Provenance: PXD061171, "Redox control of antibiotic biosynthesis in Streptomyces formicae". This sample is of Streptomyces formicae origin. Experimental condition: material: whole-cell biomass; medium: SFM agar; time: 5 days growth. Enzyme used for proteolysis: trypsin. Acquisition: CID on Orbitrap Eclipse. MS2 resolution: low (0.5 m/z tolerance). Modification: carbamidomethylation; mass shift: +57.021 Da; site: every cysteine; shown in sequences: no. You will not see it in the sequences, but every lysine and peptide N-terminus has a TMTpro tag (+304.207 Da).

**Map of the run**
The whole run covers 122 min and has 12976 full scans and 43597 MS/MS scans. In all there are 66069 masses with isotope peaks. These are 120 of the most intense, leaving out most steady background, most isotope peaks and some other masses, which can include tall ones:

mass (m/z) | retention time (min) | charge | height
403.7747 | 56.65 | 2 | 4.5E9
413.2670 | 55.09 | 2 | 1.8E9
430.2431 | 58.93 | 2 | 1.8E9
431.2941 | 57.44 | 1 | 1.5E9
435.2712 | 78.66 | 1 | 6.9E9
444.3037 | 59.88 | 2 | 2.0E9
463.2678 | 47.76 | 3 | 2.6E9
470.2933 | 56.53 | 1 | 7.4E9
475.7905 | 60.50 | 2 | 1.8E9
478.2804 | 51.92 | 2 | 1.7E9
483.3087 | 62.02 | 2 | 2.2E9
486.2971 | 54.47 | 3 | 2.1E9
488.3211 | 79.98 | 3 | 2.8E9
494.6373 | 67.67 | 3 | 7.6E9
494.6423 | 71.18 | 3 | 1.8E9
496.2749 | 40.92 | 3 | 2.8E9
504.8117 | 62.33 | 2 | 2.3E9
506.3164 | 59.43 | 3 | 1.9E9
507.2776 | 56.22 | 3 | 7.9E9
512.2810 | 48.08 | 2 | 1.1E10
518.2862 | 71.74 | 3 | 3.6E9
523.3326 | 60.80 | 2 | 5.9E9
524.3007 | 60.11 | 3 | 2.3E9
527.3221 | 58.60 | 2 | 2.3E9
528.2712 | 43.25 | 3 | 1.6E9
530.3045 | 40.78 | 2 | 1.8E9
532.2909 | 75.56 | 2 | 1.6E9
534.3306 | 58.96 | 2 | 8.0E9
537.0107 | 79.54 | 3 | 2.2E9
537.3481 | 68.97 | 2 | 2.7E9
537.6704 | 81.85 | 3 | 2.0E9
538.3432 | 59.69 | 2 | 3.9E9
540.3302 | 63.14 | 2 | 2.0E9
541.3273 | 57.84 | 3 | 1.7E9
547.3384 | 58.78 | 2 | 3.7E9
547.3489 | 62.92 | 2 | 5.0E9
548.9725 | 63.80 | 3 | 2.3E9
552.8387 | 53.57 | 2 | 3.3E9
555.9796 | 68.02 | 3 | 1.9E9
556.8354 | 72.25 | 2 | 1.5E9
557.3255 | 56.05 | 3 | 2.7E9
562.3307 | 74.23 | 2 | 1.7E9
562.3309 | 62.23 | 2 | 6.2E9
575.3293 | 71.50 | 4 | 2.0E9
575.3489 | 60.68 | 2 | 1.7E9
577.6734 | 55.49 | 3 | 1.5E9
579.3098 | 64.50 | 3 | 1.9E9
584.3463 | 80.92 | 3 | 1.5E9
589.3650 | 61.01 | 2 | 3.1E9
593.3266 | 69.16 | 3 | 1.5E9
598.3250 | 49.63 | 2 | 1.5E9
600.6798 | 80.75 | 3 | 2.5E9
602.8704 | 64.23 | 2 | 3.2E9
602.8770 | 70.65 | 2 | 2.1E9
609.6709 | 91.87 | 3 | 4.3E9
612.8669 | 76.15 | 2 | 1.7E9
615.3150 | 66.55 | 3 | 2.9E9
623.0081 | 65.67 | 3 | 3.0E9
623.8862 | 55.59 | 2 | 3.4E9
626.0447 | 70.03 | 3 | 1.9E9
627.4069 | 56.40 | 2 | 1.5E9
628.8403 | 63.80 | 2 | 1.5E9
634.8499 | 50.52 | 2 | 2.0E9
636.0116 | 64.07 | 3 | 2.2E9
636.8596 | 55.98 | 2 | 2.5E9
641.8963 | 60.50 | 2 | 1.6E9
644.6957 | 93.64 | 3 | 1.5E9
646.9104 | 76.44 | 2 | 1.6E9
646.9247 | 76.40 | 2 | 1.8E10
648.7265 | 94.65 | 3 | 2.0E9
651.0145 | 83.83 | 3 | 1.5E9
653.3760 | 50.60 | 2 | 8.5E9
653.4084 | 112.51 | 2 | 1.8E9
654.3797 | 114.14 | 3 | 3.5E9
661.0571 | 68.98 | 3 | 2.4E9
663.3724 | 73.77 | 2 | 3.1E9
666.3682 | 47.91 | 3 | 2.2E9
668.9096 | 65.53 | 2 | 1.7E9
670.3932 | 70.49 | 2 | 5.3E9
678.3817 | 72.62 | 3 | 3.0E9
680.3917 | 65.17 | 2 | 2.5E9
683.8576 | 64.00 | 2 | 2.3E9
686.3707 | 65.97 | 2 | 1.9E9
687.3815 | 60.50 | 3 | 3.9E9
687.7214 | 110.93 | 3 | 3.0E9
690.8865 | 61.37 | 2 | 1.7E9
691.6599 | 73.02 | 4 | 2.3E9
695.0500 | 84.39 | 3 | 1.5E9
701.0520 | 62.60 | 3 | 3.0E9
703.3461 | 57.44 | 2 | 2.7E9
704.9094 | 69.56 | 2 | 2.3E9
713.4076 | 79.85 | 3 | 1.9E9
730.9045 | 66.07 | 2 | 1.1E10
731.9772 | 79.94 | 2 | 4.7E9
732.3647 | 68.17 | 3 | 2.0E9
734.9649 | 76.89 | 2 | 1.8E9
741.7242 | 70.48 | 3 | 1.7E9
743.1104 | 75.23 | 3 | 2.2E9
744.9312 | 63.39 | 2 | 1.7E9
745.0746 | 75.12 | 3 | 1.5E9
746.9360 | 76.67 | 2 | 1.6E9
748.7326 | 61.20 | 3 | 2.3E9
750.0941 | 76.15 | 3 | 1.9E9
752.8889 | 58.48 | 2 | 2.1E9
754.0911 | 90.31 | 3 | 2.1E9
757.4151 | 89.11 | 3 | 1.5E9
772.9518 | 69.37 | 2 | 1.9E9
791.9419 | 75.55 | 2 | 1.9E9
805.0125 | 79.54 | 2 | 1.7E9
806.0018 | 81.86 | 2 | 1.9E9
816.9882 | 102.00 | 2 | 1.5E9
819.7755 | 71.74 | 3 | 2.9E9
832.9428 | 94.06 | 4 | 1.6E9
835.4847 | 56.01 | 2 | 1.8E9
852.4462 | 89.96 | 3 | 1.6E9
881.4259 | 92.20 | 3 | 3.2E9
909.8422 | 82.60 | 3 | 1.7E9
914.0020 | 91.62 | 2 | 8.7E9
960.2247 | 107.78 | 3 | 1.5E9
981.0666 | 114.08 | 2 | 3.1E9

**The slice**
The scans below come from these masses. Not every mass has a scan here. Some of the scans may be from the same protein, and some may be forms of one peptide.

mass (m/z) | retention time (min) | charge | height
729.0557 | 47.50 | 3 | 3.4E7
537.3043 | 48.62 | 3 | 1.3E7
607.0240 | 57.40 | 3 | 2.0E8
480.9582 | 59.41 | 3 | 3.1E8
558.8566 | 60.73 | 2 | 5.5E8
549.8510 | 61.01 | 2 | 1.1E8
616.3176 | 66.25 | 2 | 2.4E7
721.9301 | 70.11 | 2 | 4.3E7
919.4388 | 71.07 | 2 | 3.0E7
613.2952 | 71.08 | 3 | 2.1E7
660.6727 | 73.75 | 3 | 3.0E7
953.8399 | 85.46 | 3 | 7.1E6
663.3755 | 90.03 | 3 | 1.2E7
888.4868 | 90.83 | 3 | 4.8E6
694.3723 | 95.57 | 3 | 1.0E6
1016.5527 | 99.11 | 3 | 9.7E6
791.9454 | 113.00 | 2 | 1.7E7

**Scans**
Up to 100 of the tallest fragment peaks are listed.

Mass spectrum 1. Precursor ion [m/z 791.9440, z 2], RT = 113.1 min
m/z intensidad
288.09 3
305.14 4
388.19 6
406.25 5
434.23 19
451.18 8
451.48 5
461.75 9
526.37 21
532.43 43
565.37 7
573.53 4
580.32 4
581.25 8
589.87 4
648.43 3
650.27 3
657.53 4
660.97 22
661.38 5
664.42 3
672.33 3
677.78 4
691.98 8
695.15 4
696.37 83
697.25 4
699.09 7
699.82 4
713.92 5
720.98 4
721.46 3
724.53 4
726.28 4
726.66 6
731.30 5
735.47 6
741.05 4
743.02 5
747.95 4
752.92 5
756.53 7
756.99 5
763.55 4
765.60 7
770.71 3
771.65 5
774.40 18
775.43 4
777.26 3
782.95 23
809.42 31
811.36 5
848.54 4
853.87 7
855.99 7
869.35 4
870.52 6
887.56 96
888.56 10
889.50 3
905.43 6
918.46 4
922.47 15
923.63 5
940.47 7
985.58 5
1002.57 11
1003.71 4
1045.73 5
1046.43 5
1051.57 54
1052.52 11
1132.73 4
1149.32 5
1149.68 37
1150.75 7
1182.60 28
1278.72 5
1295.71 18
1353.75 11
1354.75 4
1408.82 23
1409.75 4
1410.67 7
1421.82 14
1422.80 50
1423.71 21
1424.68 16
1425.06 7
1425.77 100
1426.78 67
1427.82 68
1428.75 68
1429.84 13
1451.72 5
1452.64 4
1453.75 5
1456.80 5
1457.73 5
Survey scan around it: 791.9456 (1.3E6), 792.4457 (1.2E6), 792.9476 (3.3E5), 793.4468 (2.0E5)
Sequence: EFDLLEMLLR (confidence 99%)
Source protein: Sensory transduction protein RegX3 (KY5_3736c, A0A291QBA7)
Peak identities: [(532.43, "y4"), (661.38, "y5"), (774.40, "y6"), (887.56, "y7"), (1002.57, "y8"), (1149.68, "y9"), (434.23, "b1"), (581.25, "b2"), (696.37, "b3"), (809.42, "b4"), (922.47, "b5"), (1051.57, "b6"), (1182.60, "b7"), (1295.71, "b8"), (1408.82, "b9"), (756.53, "y6-H2O"), (870.52, "y7-NH3"), (985.58, "y8-NH3"), (406.25, "a1"), (782.95, "precursor-H2O 2+"), (697.25, "b3 isotope"), (775.43, "y6 isotope"), (888.56, "y7 isotope"), (923.63, "b5 isotope"), (1003.71, "y8 isotope"), (1052.52, "b6 isotope"), (1150.75, "y9 isotope"), (1409.75, "b9 isotope")]

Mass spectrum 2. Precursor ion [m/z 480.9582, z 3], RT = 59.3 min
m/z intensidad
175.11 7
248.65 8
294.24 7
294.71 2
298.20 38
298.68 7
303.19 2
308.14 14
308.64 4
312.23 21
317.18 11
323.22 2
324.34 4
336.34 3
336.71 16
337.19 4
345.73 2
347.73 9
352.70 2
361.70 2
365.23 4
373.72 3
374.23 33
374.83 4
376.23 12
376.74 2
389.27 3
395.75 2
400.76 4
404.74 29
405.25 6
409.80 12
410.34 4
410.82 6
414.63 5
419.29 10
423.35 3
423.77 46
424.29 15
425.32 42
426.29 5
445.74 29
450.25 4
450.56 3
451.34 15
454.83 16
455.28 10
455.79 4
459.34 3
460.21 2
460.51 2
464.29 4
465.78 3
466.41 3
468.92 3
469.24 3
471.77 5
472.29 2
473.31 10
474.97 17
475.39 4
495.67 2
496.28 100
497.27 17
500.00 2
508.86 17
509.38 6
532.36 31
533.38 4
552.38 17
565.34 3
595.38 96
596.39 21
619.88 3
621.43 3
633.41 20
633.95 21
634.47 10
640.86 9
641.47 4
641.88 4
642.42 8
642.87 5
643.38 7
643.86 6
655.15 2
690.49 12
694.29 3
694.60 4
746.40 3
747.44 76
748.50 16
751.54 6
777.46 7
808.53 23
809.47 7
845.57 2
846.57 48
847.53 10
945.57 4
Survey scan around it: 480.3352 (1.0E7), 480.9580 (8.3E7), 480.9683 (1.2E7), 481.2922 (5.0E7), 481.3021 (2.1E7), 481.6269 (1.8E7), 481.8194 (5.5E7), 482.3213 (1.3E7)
Sequence: NLTGGVVALHR (confidence 99%)
Source protein: Demethylmenaquinone methyltransferase (menG, A0A291QDY9)
Peak identities: [(175.11, "y1"), (312.23, "y2"), (425.32, "y3"), (496.28, "y4"), (595.38, "y5"), (298.20, "y5 2+"), (347.73, "y6 2+"), (751.54, "y7"), (376.23, "y7 2+"), (808.53, "y8"), (404.74, "y8 2+"), (455.28, "y9 2+"), (419.29, "b1"), (532.36, "b2"), (633.41, "b3"), (690.49, "b4"), (747.44, "b5"), (374.23, "b5 2+"), (846.57, "b6"), (423.77, "b6 2+"), (945.57, "b7"), (473.31, "b7 2+"), (508.86, "b8 2+"), (633.95, "b10 2+"), (474.97, "precursor-H2O 3+"), (426.29, "y3 isotope"), (497.27, "y4 isotope"), (533.38, "b2 isotope"), (596.39, "y5 isotope"), (748.50, "b5 isotope"), (809.47, "y8 isotope"), (847.53, "b6 isotope")]

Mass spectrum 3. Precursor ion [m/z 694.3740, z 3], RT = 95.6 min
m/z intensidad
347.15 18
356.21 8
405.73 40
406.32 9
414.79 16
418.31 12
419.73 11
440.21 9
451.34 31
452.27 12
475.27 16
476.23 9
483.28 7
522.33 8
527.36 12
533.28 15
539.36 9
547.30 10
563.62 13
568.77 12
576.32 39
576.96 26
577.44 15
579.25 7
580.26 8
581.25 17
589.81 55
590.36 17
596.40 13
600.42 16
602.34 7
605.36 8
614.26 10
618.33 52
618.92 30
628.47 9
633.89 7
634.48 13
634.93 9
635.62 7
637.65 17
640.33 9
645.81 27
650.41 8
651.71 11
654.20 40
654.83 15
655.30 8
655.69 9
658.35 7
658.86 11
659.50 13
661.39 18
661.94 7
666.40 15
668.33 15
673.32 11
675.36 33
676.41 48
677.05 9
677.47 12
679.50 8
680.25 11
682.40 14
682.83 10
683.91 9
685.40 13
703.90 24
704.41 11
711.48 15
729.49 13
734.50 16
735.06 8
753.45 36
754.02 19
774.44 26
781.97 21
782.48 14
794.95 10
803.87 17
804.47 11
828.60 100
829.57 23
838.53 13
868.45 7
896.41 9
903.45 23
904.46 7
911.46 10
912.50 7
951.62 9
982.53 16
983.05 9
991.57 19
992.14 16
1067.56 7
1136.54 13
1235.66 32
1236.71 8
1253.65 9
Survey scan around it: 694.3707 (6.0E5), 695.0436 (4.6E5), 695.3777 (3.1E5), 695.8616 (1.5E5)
Sequence: SLWM[Oxidation]LNLEVVTQGDR (confidence 90%)
Source protein: TetR-family transcriptional regulator (KY5_5676, A0A291QGT5)
Peak identities: [(347.15, "y3"), (475.27, "y4"), (576.32, "y5"), (675.36, "y6"), (774.44, "y7"), (903.45, "y8"), (838.53, "b4"), (951.62, "b5"), (589.81, "b7 2+"), (654.20, "b8 2+"), (703.90, "b9 2+"), (753.45, "b10 2+"), (803.87, "b11 2+"), (868.45, "b12 2+"), (896.41, "b13 2+"), (658.35, "y6-NH3"), (904.46, "y8 isotope")]

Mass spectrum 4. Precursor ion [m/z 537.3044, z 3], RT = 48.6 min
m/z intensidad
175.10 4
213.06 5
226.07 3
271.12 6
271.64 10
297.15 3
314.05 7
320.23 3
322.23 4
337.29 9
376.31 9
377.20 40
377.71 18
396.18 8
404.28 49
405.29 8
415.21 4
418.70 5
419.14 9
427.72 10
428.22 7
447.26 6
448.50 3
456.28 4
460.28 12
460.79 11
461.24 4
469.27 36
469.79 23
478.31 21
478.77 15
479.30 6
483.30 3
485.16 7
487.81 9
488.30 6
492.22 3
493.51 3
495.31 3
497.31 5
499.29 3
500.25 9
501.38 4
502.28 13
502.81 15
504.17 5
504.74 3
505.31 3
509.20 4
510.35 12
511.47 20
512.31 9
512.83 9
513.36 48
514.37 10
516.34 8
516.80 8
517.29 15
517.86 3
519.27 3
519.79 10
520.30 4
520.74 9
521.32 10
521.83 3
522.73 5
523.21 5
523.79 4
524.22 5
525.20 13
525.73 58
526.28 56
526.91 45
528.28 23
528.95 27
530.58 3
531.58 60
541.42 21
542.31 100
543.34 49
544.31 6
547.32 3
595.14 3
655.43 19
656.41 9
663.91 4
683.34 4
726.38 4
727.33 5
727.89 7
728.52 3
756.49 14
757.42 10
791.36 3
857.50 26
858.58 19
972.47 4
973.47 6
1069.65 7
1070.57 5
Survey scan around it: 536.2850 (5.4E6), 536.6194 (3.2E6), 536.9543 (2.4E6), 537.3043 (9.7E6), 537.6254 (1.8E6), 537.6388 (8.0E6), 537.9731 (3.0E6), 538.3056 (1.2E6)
Sequence: VHPDTTLPQAAR (confidence 99%)
Source protein: Inosine-5'-monophosphate dehydrogenase (KY5_7226, A0A291QL94)
Peak identities: [(175.10, "y1"), (542.31, "y5"), (655.43, "y6"), (756.49, "y7"), (857.50, "y8"), (972.47, "y9"), (1069.65, "y10"), (404.28, "b1"), (541.42, "b2"), (377.20, "b4 2+"), (427.72, "b5 2+"), (469.27, "b6-H2O 2+"), (525.73, "b7-H2O 2+"), (376.31, "a1"), (513.36, "a2"), (271.64, "y5 2+ or b2 2+"), (531.58, "precursor-H2O 3+"), (405.29, "b1 isotope"), (656.41, "y6 isotope"), (1070.57, "y10 isotope")]

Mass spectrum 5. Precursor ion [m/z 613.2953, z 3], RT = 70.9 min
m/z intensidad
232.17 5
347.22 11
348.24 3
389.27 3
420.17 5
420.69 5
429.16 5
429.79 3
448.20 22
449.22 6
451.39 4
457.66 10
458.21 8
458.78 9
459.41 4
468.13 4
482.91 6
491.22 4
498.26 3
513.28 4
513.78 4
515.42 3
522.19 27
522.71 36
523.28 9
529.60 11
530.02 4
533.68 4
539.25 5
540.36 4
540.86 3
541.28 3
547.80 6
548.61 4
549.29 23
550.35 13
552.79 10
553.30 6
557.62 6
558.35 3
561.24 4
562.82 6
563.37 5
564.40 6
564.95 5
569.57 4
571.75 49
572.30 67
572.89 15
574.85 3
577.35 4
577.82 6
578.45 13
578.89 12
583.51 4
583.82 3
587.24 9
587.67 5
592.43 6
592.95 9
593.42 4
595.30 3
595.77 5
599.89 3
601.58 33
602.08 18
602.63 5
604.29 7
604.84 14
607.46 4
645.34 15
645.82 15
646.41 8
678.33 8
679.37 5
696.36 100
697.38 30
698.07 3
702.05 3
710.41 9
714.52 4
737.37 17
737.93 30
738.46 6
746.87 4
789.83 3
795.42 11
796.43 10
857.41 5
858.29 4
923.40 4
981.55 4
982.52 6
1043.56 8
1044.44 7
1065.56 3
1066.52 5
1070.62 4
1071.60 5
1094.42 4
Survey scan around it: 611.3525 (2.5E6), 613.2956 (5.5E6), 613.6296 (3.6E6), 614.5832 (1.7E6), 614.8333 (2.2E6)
Sequence: GSCTFGEVFTTDGR (confidence 99%)
Source protein: Putative permease binding-protein component (KY5_3075, A0A291Q9E2)
Peak identities: [(232.17, "y2"), (347.22, "y3"), (448.20, "y4"), (549.29, "y5"), (696.36, "y6"), (795.42, "y7"), (981.55, "y9"), (491.22, "y9 2+"), (710.41, "b4"), (857.41, "b5"), (1043.56, "b7"), (522.71, "b7 2+"), (571.75, "b8 2+"), (645.34, "b9 2+"), (678.33, "y6-H2O"), (737.37, "b11-H2O 2+"), (697.38, "y6 isotope"), (858.29, "b5 isotope")]

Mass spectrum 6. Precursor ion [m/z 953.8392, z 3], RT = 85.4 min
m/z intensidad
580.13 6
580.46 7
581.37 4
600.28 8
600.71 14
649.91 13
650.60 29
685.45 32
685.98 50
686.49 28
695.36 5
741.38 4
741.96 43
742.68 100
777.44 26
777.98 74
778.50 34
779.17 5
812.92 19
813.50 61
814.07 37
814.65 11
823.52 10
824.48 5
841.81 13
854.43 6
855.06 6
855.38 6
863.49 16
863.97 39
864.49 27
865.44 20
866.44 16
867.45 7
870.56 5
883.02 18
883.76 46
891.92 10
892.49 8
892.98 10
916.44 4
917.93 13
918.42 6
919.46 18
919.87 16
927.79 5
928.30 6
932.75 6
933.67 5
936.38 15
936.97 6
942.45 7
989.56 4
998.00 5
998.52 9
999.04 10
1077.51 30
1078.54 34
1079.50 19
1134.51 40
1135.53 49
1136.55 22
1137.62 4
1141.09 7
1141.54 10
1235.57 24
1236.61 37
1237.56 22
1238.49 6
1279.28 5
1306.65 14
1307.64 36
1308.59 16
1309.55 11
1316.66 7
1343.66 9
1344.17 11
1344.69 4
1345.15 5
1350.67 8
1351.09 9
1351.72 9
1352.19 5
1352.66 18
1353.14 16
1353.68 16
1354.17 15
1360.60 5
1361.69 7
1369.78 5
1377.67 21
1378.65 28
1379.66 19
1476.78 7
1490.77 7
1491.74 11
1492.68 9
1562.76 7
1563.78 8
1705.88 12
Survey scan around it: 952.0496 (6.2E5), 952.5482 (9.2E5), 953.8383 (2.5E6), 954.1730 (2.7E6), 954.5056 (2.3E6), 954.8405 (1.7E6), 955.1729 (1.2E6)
Sequence: KEGFEVAIAATGPDGLDEFER (confidence 99%)
Source protein: Sensory transduction protein RegX3 (KY5_3736c, A0A291QBA7)
Peak identities: [(580.46, "y4"), (695.36, "y5"), (1077.51, "y9"), (1134.51, "y10"), (1235.57, "y11"), (1306.65, "y12"), (1377.67, "y13"), (1490.77, "y14"), (600.71, "b5 2+"), (649.91, "b6 2+"), (1369.78, "b7"), (685.45, "b7 2+"), (741.96, "b8 2+"), (777.44, "b9 2+"), (812.92, "b10 2+"), (863.97, "b11 2+"), (891.92, "b12 2+"), (998.52, "b14 2+"), (1343.66, "b20 2+"), (1360.60, "y13-NH3"), (1351.72, "b7-H2O"), (883.02, "b12-H2O 2+")]

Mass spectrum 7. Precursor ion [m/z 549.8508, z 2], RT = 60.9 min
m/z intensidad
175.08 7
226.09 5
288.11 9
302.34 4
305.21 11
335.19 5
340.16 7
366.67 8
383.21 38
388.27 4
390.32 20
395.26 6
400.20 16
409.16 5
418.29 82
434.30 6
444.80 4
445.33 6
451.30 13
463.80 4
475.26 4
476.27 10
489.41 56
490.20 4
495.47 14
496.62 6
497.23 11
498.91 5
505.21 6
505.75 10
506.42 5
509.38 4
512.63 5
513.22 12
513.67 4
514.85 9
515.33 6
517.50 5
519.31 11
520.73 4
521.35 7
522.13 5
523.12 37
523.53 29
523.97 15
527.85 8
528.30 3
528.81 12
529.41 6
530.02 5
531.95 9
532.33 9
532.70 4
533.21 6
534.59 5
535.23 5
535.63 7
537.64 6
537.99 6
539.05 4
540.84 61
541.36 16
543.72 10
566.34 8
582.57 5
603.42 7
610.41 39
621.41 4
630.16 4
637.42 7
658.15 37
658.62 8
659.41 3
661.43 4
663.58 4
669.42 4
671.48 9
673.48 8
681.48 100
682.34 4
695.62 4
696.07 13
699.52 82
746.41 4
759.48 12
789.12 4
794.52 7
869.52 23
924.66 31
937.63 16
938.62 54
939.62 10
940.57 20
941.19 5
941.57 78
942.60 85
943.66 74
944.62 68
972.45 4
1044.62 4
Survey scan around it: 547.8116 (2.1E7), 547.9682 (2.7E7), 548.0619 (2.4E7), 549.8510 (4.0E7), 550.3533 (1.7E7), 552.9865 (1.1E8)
Sequence: IAPIPGAR (confidence 95%)
Source protein: Phosphoglycolate phosphatase protein (KY5_3000c, A0A291Q8Y1)
Peak identities: [(175.08, "y1"), (400.20, "y4"), (513.22, "y5"), (610.41, "y6"), (681.48, "y7"), (418.29, "b1"), (489.41, "b2"), (699.52, "b4"), (924.66, "b7"), (390.32, "a1"), (671.48, "a4"), (540.84, "precursor-H2O 2+"), (682.34, "y7 isotope")]

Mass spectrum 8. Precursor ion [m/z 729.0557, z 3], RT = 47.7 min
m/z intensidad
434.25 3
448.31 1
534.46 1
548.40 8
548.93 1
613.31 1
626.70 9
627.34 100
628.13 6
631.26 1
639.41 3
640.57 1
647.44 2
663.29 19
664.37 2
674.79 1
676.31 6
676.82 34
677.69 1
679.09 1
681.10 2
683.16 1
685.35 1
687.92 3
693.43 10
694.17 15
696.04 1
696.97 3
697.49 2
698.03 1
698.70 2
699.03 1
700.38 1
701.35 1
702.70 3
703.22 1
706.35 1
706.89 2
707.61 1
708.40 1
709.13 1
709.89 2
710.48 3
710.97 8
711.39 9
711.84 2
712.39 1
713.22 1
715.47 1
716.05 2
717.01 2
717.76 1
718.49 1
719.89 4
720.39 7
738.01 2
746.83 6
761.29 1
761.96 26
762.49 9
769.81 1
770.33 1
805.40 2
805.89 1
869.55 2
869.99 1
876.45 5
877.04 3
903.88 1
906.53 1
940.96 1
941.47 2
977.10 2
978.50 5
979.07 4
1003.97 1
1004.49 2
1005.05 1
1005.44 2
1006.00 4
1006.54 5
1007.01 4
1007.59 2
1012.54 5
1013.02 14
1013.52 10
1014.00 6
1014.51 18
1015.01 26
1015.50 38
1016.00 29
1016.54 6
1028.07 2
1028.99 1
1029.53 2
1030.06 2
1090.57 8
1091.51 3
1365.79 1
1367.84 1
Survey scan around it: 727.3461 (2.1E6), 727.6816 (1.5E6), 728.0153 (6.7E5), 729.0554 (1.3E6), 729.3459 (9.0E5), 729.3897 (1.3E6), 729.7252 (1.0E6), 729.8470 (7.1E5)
Sequence: EGGDKPSCVAQSVSR (confidence 90%)
Source protein: Acyl dehydratase (KY5_1562, A0A291Q487)
Peak identities: [(1090.57, "y10"), (761.96, "y11 2+"), (876.45, "y14 2+"), (434.25, "b1"), (548.40, "b3"), (663.29, "b4"), (720.39, "b8 2+"), (805.40, "b10 2+"), (869.55, "b11 2+"), (1006.00, "b14 2+"), (711.39, "b8-H2O 2+"), (664.37, "b4 isotope"), (1091.51, "y10 isotope")]

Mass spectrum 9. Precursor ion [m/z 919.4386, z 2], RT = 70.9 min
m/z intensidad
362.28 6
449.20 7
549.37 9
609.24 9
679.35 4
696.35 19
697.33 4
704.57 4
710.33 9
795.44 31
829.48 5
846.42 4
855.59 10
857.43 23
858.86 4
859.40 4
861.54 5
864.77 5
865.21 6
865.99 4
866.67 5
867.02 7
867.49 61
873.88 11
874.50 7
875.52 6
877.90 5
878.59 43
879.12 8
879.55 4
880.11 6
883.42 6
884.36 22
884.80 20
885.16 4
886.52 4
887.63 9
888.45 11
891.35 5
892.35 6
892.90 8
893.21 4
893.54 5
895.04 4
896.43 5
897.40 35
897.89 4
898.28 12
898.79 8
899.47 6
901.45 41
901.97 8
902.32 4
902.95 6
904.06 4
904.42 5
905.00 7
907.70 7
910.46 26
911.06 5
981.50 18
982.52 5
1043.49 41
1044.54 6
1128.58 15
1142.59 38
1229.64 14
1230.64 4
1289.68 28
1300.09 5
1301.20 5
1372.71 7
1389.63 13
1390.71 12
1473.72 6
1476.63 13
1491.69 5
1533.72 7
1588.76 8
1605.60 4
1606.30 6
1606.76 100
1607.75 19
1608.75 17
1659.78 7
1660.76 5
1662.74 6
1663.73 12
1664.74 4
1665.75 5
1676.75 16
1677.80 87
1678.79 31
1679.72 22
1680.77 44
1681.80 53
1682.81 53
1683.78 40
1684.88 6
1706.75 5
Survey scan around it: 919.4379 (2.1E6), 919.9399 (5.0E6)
Same neutral mass as scan 5, in a different charge state and at about the same time. The peaks in common include that scan's b4, b5, b7, y5, y6, y7 and y9.
Sequence: GSCTFGEVFTTDGR (confidence 99%)
Source protein: Putative permease binding-protein component (KY5_3075, A0A291Q9E2)
Peak identities: [(549.37, "y5"), (696.35, "y6"), (795.44, "y7"), (981.50, "y9"), (1128.58, "y10"), (1229.64, "y11"), (1389.63, "y12"), (1476.63, "y13"), (362.28, "b1"), (449.20, "b2"), (609.24, "b3"), (710.33, "b4"), (857.43, "b5"), (1043.49, "b7"), (1142.59, "b8"), (1289.68, "b9"), (1390.71, "b10"), (1491.69, "b11"), (1606.76, "b12"), (1663.73, "b13"), (679.35, "y6-NH3"), (896.43, "b6-H2O"), (1473.72, "b11-H2O"), (1588.76, "b12-H2O"), (829.48, "a5"), (886.52, "a6"), (910.46, "precursor-H2O 2+"), (697.33, "y6 isotope"), (982.52, "y9 isotope"), (1044.54, "b7 isotope"), (1230.64, "y11 isotope"), (1607.75, "b12 isotope"), (1664.74, "b13 isotope")]

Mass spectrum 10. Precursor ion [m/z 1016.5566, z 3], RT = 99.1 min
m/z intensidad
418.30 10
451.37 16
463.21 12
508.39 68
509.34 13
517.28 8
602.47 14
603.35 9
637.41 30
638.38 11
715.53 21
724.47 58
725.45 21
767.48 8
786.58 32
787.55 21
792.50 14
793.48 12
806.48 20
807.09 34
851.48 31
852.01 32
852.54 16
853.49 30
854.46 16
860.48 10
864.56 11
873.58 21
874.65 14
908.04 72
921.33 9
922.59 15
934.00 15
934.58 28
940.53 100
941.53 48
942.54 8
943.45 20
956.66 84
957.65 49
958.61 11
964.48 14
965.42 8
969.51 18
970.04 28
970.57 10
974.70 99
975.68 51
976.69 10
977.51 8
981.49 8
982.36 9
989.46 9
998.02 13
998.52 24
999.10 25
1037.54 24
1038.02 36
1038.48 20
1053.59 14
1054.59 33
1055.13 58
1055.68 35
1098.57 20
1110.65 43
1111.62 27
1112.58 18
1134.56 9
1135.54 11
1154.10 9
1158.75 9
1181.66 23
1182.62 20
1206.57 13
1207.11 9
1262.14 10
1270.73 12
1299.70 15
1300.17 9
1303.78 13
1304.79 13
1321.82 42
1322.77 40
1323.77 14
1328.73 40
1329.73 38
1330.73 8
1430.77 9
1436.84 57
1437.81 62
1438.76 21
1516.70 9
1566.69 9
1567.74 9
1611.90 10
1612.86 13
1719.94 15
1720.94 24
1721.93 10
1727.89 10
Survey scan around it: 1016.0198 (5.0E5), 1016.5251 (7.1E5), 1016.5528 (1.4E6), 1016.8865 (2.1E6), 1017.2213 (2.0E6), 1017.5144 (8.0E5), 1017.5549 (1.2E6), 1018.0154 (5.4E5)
Sequence: ILALASTPSYDPSVFAGISESEGK (confidence 99%)
Source protein: Cell division protein FtsI [Peptidoglycan synthetase] (KY5_3768, A0A291QBA4)
Peak identities: [(451.37, "y1"), (508.39, "y2"), (637.41, "y3"), (724.47, "y4"), (853.49, "y5"), (940.53, "y6"), (1053.59, "y7"), (1110.65, "y8"), (1181.66, "y9"), (1328.73, "y10"), (1611.90, "y13"), (806.48, "y13 2+"), (1038.02, "y17 2+"), (418.30, "b1"), (602.47, "b3"), (715.53, "b4"), (786.58, "b5"), (873.58, "b6"), (974.70, "b7"), (1158.75, "b9"), (1321.82, "b10"), (1436.84, "b11"), (767.48, "b12 2+"), (1719.94, "b14"), (860.48, "b14 2+"), (934.00, "b15 2+"), (969.51, "b16 2+"), (998.02, "b17 2+"), (1054.59, "b18 2+"), (1270.73, "b22 2+"), (956.66, "b7-H2O"), (1303.78, "b10-H2O"), (851.48, "b14-H2O 2+"), (509.34, "y2 isotope"), (638.38, "y3 isotope"), (725.45, "y4 isotope"), (787.55, "b5 isotope"), (854.46, "y5 isotope"), (874.65, "b6 isotope"), (941.53, "y6 isotope"), (957.65, "b7-H2O isotope"), (975.68, "b7 isotope"), (1111.62, "y8 isotope"), (1182.62, "y9 isotope"), (1304.79, "b10-H2O isotope"), (1322.77, "b10 isotope"), (1329.73, "y10 isotope"), (1437.81, "b11 isotope")]

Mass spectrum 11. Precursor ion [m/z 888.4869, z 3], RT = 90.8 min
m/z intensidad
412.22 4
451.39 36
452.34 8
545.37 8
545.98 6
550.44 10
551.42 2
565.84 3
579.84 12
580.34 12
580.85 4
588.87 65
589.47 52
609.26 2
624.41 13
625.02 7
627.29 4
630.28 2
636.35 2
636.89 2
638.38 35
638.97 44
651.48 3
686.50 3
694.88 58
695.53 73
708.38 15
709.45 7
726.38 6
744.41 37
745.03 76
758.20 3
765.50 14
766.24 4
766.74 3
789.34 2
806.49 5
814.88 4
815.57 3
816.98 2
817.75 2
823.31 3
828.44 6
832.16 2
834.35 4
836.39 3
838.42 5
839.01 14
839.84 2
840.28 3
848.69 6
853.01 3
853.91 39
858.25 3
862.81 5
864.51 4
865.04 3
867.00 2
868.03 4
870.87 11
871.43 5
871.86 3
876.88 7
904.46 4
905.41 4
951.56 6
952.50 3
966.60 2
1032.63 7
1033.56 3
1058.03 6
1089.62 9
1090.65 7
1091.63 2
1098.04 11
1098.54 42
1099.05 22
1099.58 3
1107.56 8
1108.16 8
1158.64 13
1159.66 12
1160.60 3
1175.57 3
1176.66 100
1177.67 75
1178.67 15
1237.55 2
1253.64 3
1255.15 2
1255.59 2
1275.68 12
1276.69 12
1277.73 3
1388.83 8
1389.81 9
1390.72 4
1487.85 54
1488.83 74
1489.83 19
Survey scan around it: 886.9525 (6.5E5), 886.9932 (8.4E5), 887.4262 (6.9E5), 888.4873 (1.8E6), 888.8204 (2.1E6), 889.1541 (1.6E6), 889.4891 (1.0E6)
Sequence: LDGWQQGWLVPQGEGGTVK (confidence 99%)
Source protein: DUF3367 domain-containing protein (KY5_2492, A0A291Q6U7)
Peak identities: [(451.39, "y1"), (550.44, "y2"), (651.48, "y3"), (708.38, "y4"), (765.50, "y5"), (951.56, "y7"), (1176.66, "y9"), (588.87, "y9 2+"), (638.38, "y10 2+"), (904.46, "b5"), (1032.63, "b6"), (1089.62, "b7"), (1487.85, "b10"), (744.41, "b10 2+"), (1158.64, "y9-H2O"), (579.84, "y9-H2O 2+"), (1098.04, "b18-H2O 2+"), (694.88, "b9 2+ or y11 2+"), (1275.68, "b8 or y10"), (452.34, "y1 isotope"), (551.42, "y2 isotope"), (709.45, "y4 isotope"), (952.50, "y7 isotope"), (1033.56, "b6 isotope"), (1090.65, "b7 isotope"), (1177.67, "y9 isotope")]

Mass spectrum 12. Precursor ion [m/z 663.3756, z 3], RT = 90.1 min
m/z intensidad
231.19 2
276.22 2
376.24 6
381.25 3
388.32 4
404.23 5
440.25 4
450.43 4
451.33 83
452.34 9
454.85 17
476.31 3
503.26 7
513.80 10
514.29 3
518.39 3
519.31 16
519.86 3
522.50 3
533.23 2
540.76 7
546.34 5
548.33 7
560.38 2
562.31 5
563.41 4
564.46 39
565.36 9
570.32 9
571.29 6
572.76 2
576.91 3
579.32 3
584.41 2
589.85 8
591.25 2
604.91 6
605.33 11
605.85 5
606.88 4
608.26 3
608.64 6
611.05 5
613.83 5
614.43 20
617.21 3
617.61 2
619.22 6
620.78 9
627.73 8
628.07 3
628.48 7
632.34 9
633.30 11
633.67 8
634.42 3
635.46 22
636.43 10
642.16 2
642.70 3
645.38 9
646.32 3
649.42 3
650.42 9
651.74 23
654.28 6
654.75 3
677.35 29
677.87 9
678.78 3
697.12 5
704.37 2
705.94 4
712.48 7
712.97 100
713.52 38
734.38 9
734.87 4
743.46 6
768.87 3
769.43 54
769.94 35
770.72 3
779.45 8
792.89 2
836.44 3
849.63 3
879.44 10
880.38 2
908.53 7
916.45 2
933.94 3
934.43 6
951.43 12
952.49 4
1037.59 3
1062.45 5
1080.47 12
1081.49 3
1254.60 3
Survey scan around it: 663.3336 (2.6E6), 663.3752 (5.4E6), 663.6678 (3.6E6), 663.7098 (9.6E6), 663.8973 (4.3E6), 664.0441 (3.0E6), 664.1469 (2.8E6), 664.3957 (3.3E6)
Sequence: SCNNVFLDVALK (confidence 90%)
Source protein: Cell division protein FtsI [Peptidoglycan synthetase] (KY5_3768, A0A291QBA4)
Peak identities: [(451.33, "y1"), (564.46, "y2"), (635.46, "y3"), (734.38, "y4"), (849.63, "y5"), (605.33, "y8 2+"), (879.44, "b5"), (513.80, "b6 2+"), (570.32, "b7 2+"), (1254.60, "b8"), (627.73, "b8 2+"), (677.35, "b9 2+"), (712.97, "b10 2+"), (769.43, "b11 2+"), (452.34, "y1 isotope"), (565.36, "y2 isotope"), (636.43, "y3 isotope"), (880.38, "b5 isotope")]

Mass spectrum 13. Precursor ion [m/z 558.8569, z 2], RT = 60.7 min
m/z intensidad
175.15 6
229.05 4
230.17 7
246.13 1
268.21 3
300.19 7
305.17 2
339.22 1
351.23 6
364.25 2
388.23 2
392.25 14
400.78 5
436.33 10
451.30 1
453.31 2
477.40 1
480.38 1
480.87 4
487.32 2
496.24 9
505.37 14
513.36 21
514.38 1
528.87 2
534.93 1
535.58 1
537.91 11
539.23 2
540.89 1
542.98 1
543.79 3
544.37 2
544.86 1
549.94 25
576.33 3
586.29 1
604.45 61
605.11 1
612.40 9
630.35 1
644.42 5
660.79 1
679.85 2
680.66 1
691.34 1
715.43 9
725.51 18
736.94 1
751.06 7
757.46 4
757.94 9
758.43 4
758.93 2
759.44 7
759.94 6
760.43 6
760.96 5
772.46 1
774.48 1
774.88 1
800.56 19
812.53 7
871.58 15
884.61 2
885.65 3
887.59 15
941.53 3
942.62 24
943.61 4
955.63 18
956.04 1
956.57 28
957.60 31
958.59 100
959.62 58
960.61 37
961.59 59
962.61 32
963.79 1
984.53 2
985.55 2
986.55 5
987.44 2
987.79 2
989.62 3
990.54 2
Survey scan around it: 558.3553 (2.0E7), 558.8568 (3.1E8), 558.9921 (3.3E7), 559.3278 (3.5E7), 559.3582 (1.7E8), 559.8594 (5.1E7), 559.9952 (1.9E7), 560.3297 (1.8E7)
Sequence: SLVPVAAR (confidence 99%)
Source protein: Inosine-5'-monophosphate dehydrogenase (KY5_7226, A0A291QL94)
Peak identities: [(175.15, "y1"), (513.36, "y5"), (612.40, "y6"), (725.51, "y7"), (392.25, "b1"), (505.37, "b2"), (604.45, "b3"), (800.56, "b5"), (871.58, "b6"), (942.62, "b7"), (300.19, "y3-NH3"), (496.24, "y5-NH3"), (487.32, "b2-H2O"), (549.94, "precursor-H2O 2+"), (514.38, "y5 isotope"), (943.61, "b7 isotope")]

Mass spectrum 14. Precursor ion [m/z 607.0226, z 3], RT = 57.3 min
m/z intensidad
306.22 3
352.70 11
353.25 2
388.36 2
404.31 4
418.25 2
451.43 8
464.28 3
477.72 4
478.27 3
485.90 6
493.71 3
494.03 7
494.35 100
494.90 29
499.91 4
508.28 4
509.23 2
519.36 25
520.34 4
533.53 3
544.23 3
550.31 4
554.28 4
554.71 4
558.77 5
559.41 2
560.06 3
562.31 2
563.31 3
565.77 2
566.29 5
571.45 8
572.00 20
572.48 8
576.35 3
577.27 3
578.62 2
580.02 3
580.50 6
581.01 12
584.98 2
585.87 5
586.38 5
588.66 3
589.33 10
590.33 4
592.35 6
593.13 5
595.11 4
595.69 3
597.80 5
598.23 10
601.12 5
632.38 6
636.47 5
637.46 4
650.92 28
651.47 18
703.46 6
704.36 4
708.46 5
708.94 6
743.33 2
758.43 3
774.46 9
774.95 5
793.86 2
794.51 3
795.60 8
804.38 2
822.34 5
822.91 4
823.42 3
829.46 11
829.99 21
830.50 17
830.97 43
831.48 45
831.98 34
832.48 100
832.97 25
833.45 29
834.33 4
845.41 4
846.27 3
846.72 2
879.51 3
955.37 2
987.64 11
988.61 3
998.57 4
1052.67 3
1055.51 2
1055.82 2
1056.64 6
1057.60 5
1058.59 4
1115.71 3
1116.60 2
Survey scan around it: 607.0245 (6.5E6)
Sequence: VDLAEPGEKPR (confidence 99%)
Source protein: Inosine-5'-monophosphate dehydrogenase (KY5_7226, A0A291QL94)
Peak identities: [(987.64, "y6"), (650.92, "y9 2+"), (404.31, "b1"), (519.36, "b2"), (632.38, "b3"), (703.46, "b4"), (832.48, "b5"), (1115.71, "b8"), (774.46, "b9 2+"), (352.70, "y3 2+ or b4 2+"), (520.34, "b2 isotope"), (988.61, "y6 isotope")]

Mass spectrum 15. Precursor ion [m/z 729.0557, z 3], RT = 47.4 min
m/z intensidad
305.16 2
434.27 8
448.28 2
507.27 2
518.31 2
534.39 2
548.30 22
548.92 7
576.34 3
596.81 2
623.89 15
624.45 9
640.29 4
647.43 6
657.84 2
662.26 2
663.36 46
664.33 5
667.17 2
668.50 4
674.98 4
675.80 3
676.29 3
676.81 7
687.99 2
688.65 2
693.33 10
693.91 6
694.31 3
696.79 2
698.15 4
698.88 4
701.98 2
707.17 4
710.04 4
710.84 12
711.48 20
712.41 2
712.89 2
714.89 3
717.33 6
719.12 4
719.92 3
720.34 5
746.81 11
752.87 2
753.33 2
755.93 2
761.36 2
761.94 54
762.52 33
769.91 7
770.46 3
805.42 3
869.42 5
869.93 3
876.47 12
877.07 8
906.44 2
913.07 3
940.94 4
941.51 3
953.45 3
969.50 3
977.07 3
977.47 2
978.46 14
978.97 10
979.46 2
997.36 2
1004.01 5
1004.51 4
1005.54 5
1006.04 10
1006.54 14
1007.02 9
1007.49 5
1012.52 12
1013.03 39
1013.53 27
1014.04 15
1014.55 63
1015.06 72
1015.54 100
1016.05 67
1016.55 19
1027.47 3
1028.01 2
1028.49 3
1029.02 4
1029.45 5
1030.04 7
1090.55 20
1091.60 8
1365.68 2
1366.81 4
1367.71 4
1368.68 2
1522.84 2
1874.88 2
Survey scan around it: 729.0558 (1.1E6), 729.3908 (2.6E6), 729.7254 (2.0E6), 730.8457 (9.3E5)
Same precursor as scan 8 and at about the same time. The peaks in common include that scan's b4, b8 2+, b10 2+, b11 2+, b14 2+, y10, y11 2+ and y14 2+.
Sequence: EGGDKPSCVAQSVSR (confidence 99%)
Source protein: Acyl dehydratase (KY5_1562, A0A291Q487)
Peak identities: [(448.28, "y4"), (576.34, "y5"), (647.43, "y6"), (906.44, "y8"), (1090.55, "y10"), (1522.84, "y11"), (761.94, "y11 2+"), (876.47, "y14 2+"), (434.27, "b1"), (548.30, "b3"), (663.36, "b4"), (640.29, "b7 2+"), (720.34, "b8 2+"), (769.91, "b9 2+"), (805.42, "b10 2+"), (869.42, "b11 2+"), (913.07, "b12 2+"), (1006.04, "b14 2+"), (711.48, "b8-H2O 2+"), (664.33, "b4 isotope"), (1091.60, "y10 isotope")]

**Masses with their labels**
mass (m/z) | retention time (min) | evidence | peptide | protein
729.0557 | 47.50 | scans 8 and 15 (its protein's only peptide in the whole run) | EGGDKPSCVAQSVSR | Acyl dehydratase (A0A291Q487) (rests on one peptide)
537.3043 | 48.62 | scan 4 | VHPDTTLPQAAR | Inosine-5'-monophosphate dehydrogenase (A0A291QL94)
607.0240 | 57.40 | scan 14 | VDLAEPGEKPR | Inosine-5'-monophosphate dehydrogenase (A0A291QL94)
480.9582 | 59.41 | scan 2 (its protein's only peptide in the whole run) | NLTGGVVALHR | menG (rests on one peptide)
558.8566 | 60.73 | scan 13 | SLVPVAAR | Inosine-5'-monophosphate dehydrogenase (A0A291QL94)
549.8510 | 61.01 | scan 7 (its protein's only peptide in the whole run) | IAPIPGAR | Phosphoglycolate phosphatase protein (A0A291Q8Y1) (rests on one peptide)
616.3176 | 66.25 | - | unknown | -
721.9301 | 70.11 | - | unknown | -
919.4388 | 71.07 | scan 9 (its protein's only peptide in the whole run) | GSCTFGEVFTTDGR | Putative permease binding-protein component (A0A291Q9E2) (rests on one peptide)
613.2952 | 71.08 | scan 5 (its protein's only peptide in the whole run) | GSCTFGEVFTTDGR | Putative permease binding-protein component (A0A291Q9E2) (rests on one peptide)
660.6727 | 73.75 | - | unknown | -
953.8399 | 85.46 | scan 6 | KEGFEVAIAATGPDGLDEFER | Sensory transduction protein RegX3 (A0A291QBA7)
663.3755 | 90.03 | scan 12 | SCNNVFLDVALK | Cell division protein FtsI [Peptidoglycan synthetase] (A0A291QBA4)
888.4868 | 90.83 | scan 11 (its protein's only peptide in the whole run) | LDGWQQGWLVPQGEGGTVK | DUF3367 domain-containing protein (A0A291Q6U7) (rests on one peptide)
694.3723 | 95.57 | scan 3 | SLWM[Oxidation]LNLEVVTQGDR | TetR-family transcriptional regulator (A0A291QGT5)
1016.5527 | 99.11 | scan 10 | ILALASTPSYDPSVFAGISESEGK | Cell division protein FtsI [Peptidoglycan synthetase] (A0A291QBA4)
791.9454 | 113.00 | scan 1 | EFDLLEMLLR | Sensory transduction protein RegX3 (A0A291QBA7)

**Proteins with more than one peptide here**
- Scans 1 and 6: 2 peptides of Sensory transduction protein RegX3 (KY5_3736c, A0A291QBA7). These scans cover residues 23-43 and 157-166 of its 226 residues.
- Scans 4, 13 and 14: 3 peptides of Inosine-5'-monophosphate dehydrogenase (KY5_7226, A0A291QL94). These scans cover residues 100-111, 187-194 and 207-217 of its 217 residues.
- Scans 10 and 12: 2 peptides of Cell division protein FtsI [Peptidoglycan synthetase] (KY5_3768, A0A291QBA4). These scans cover residues 170-193 and 278-289 of its 491 residues.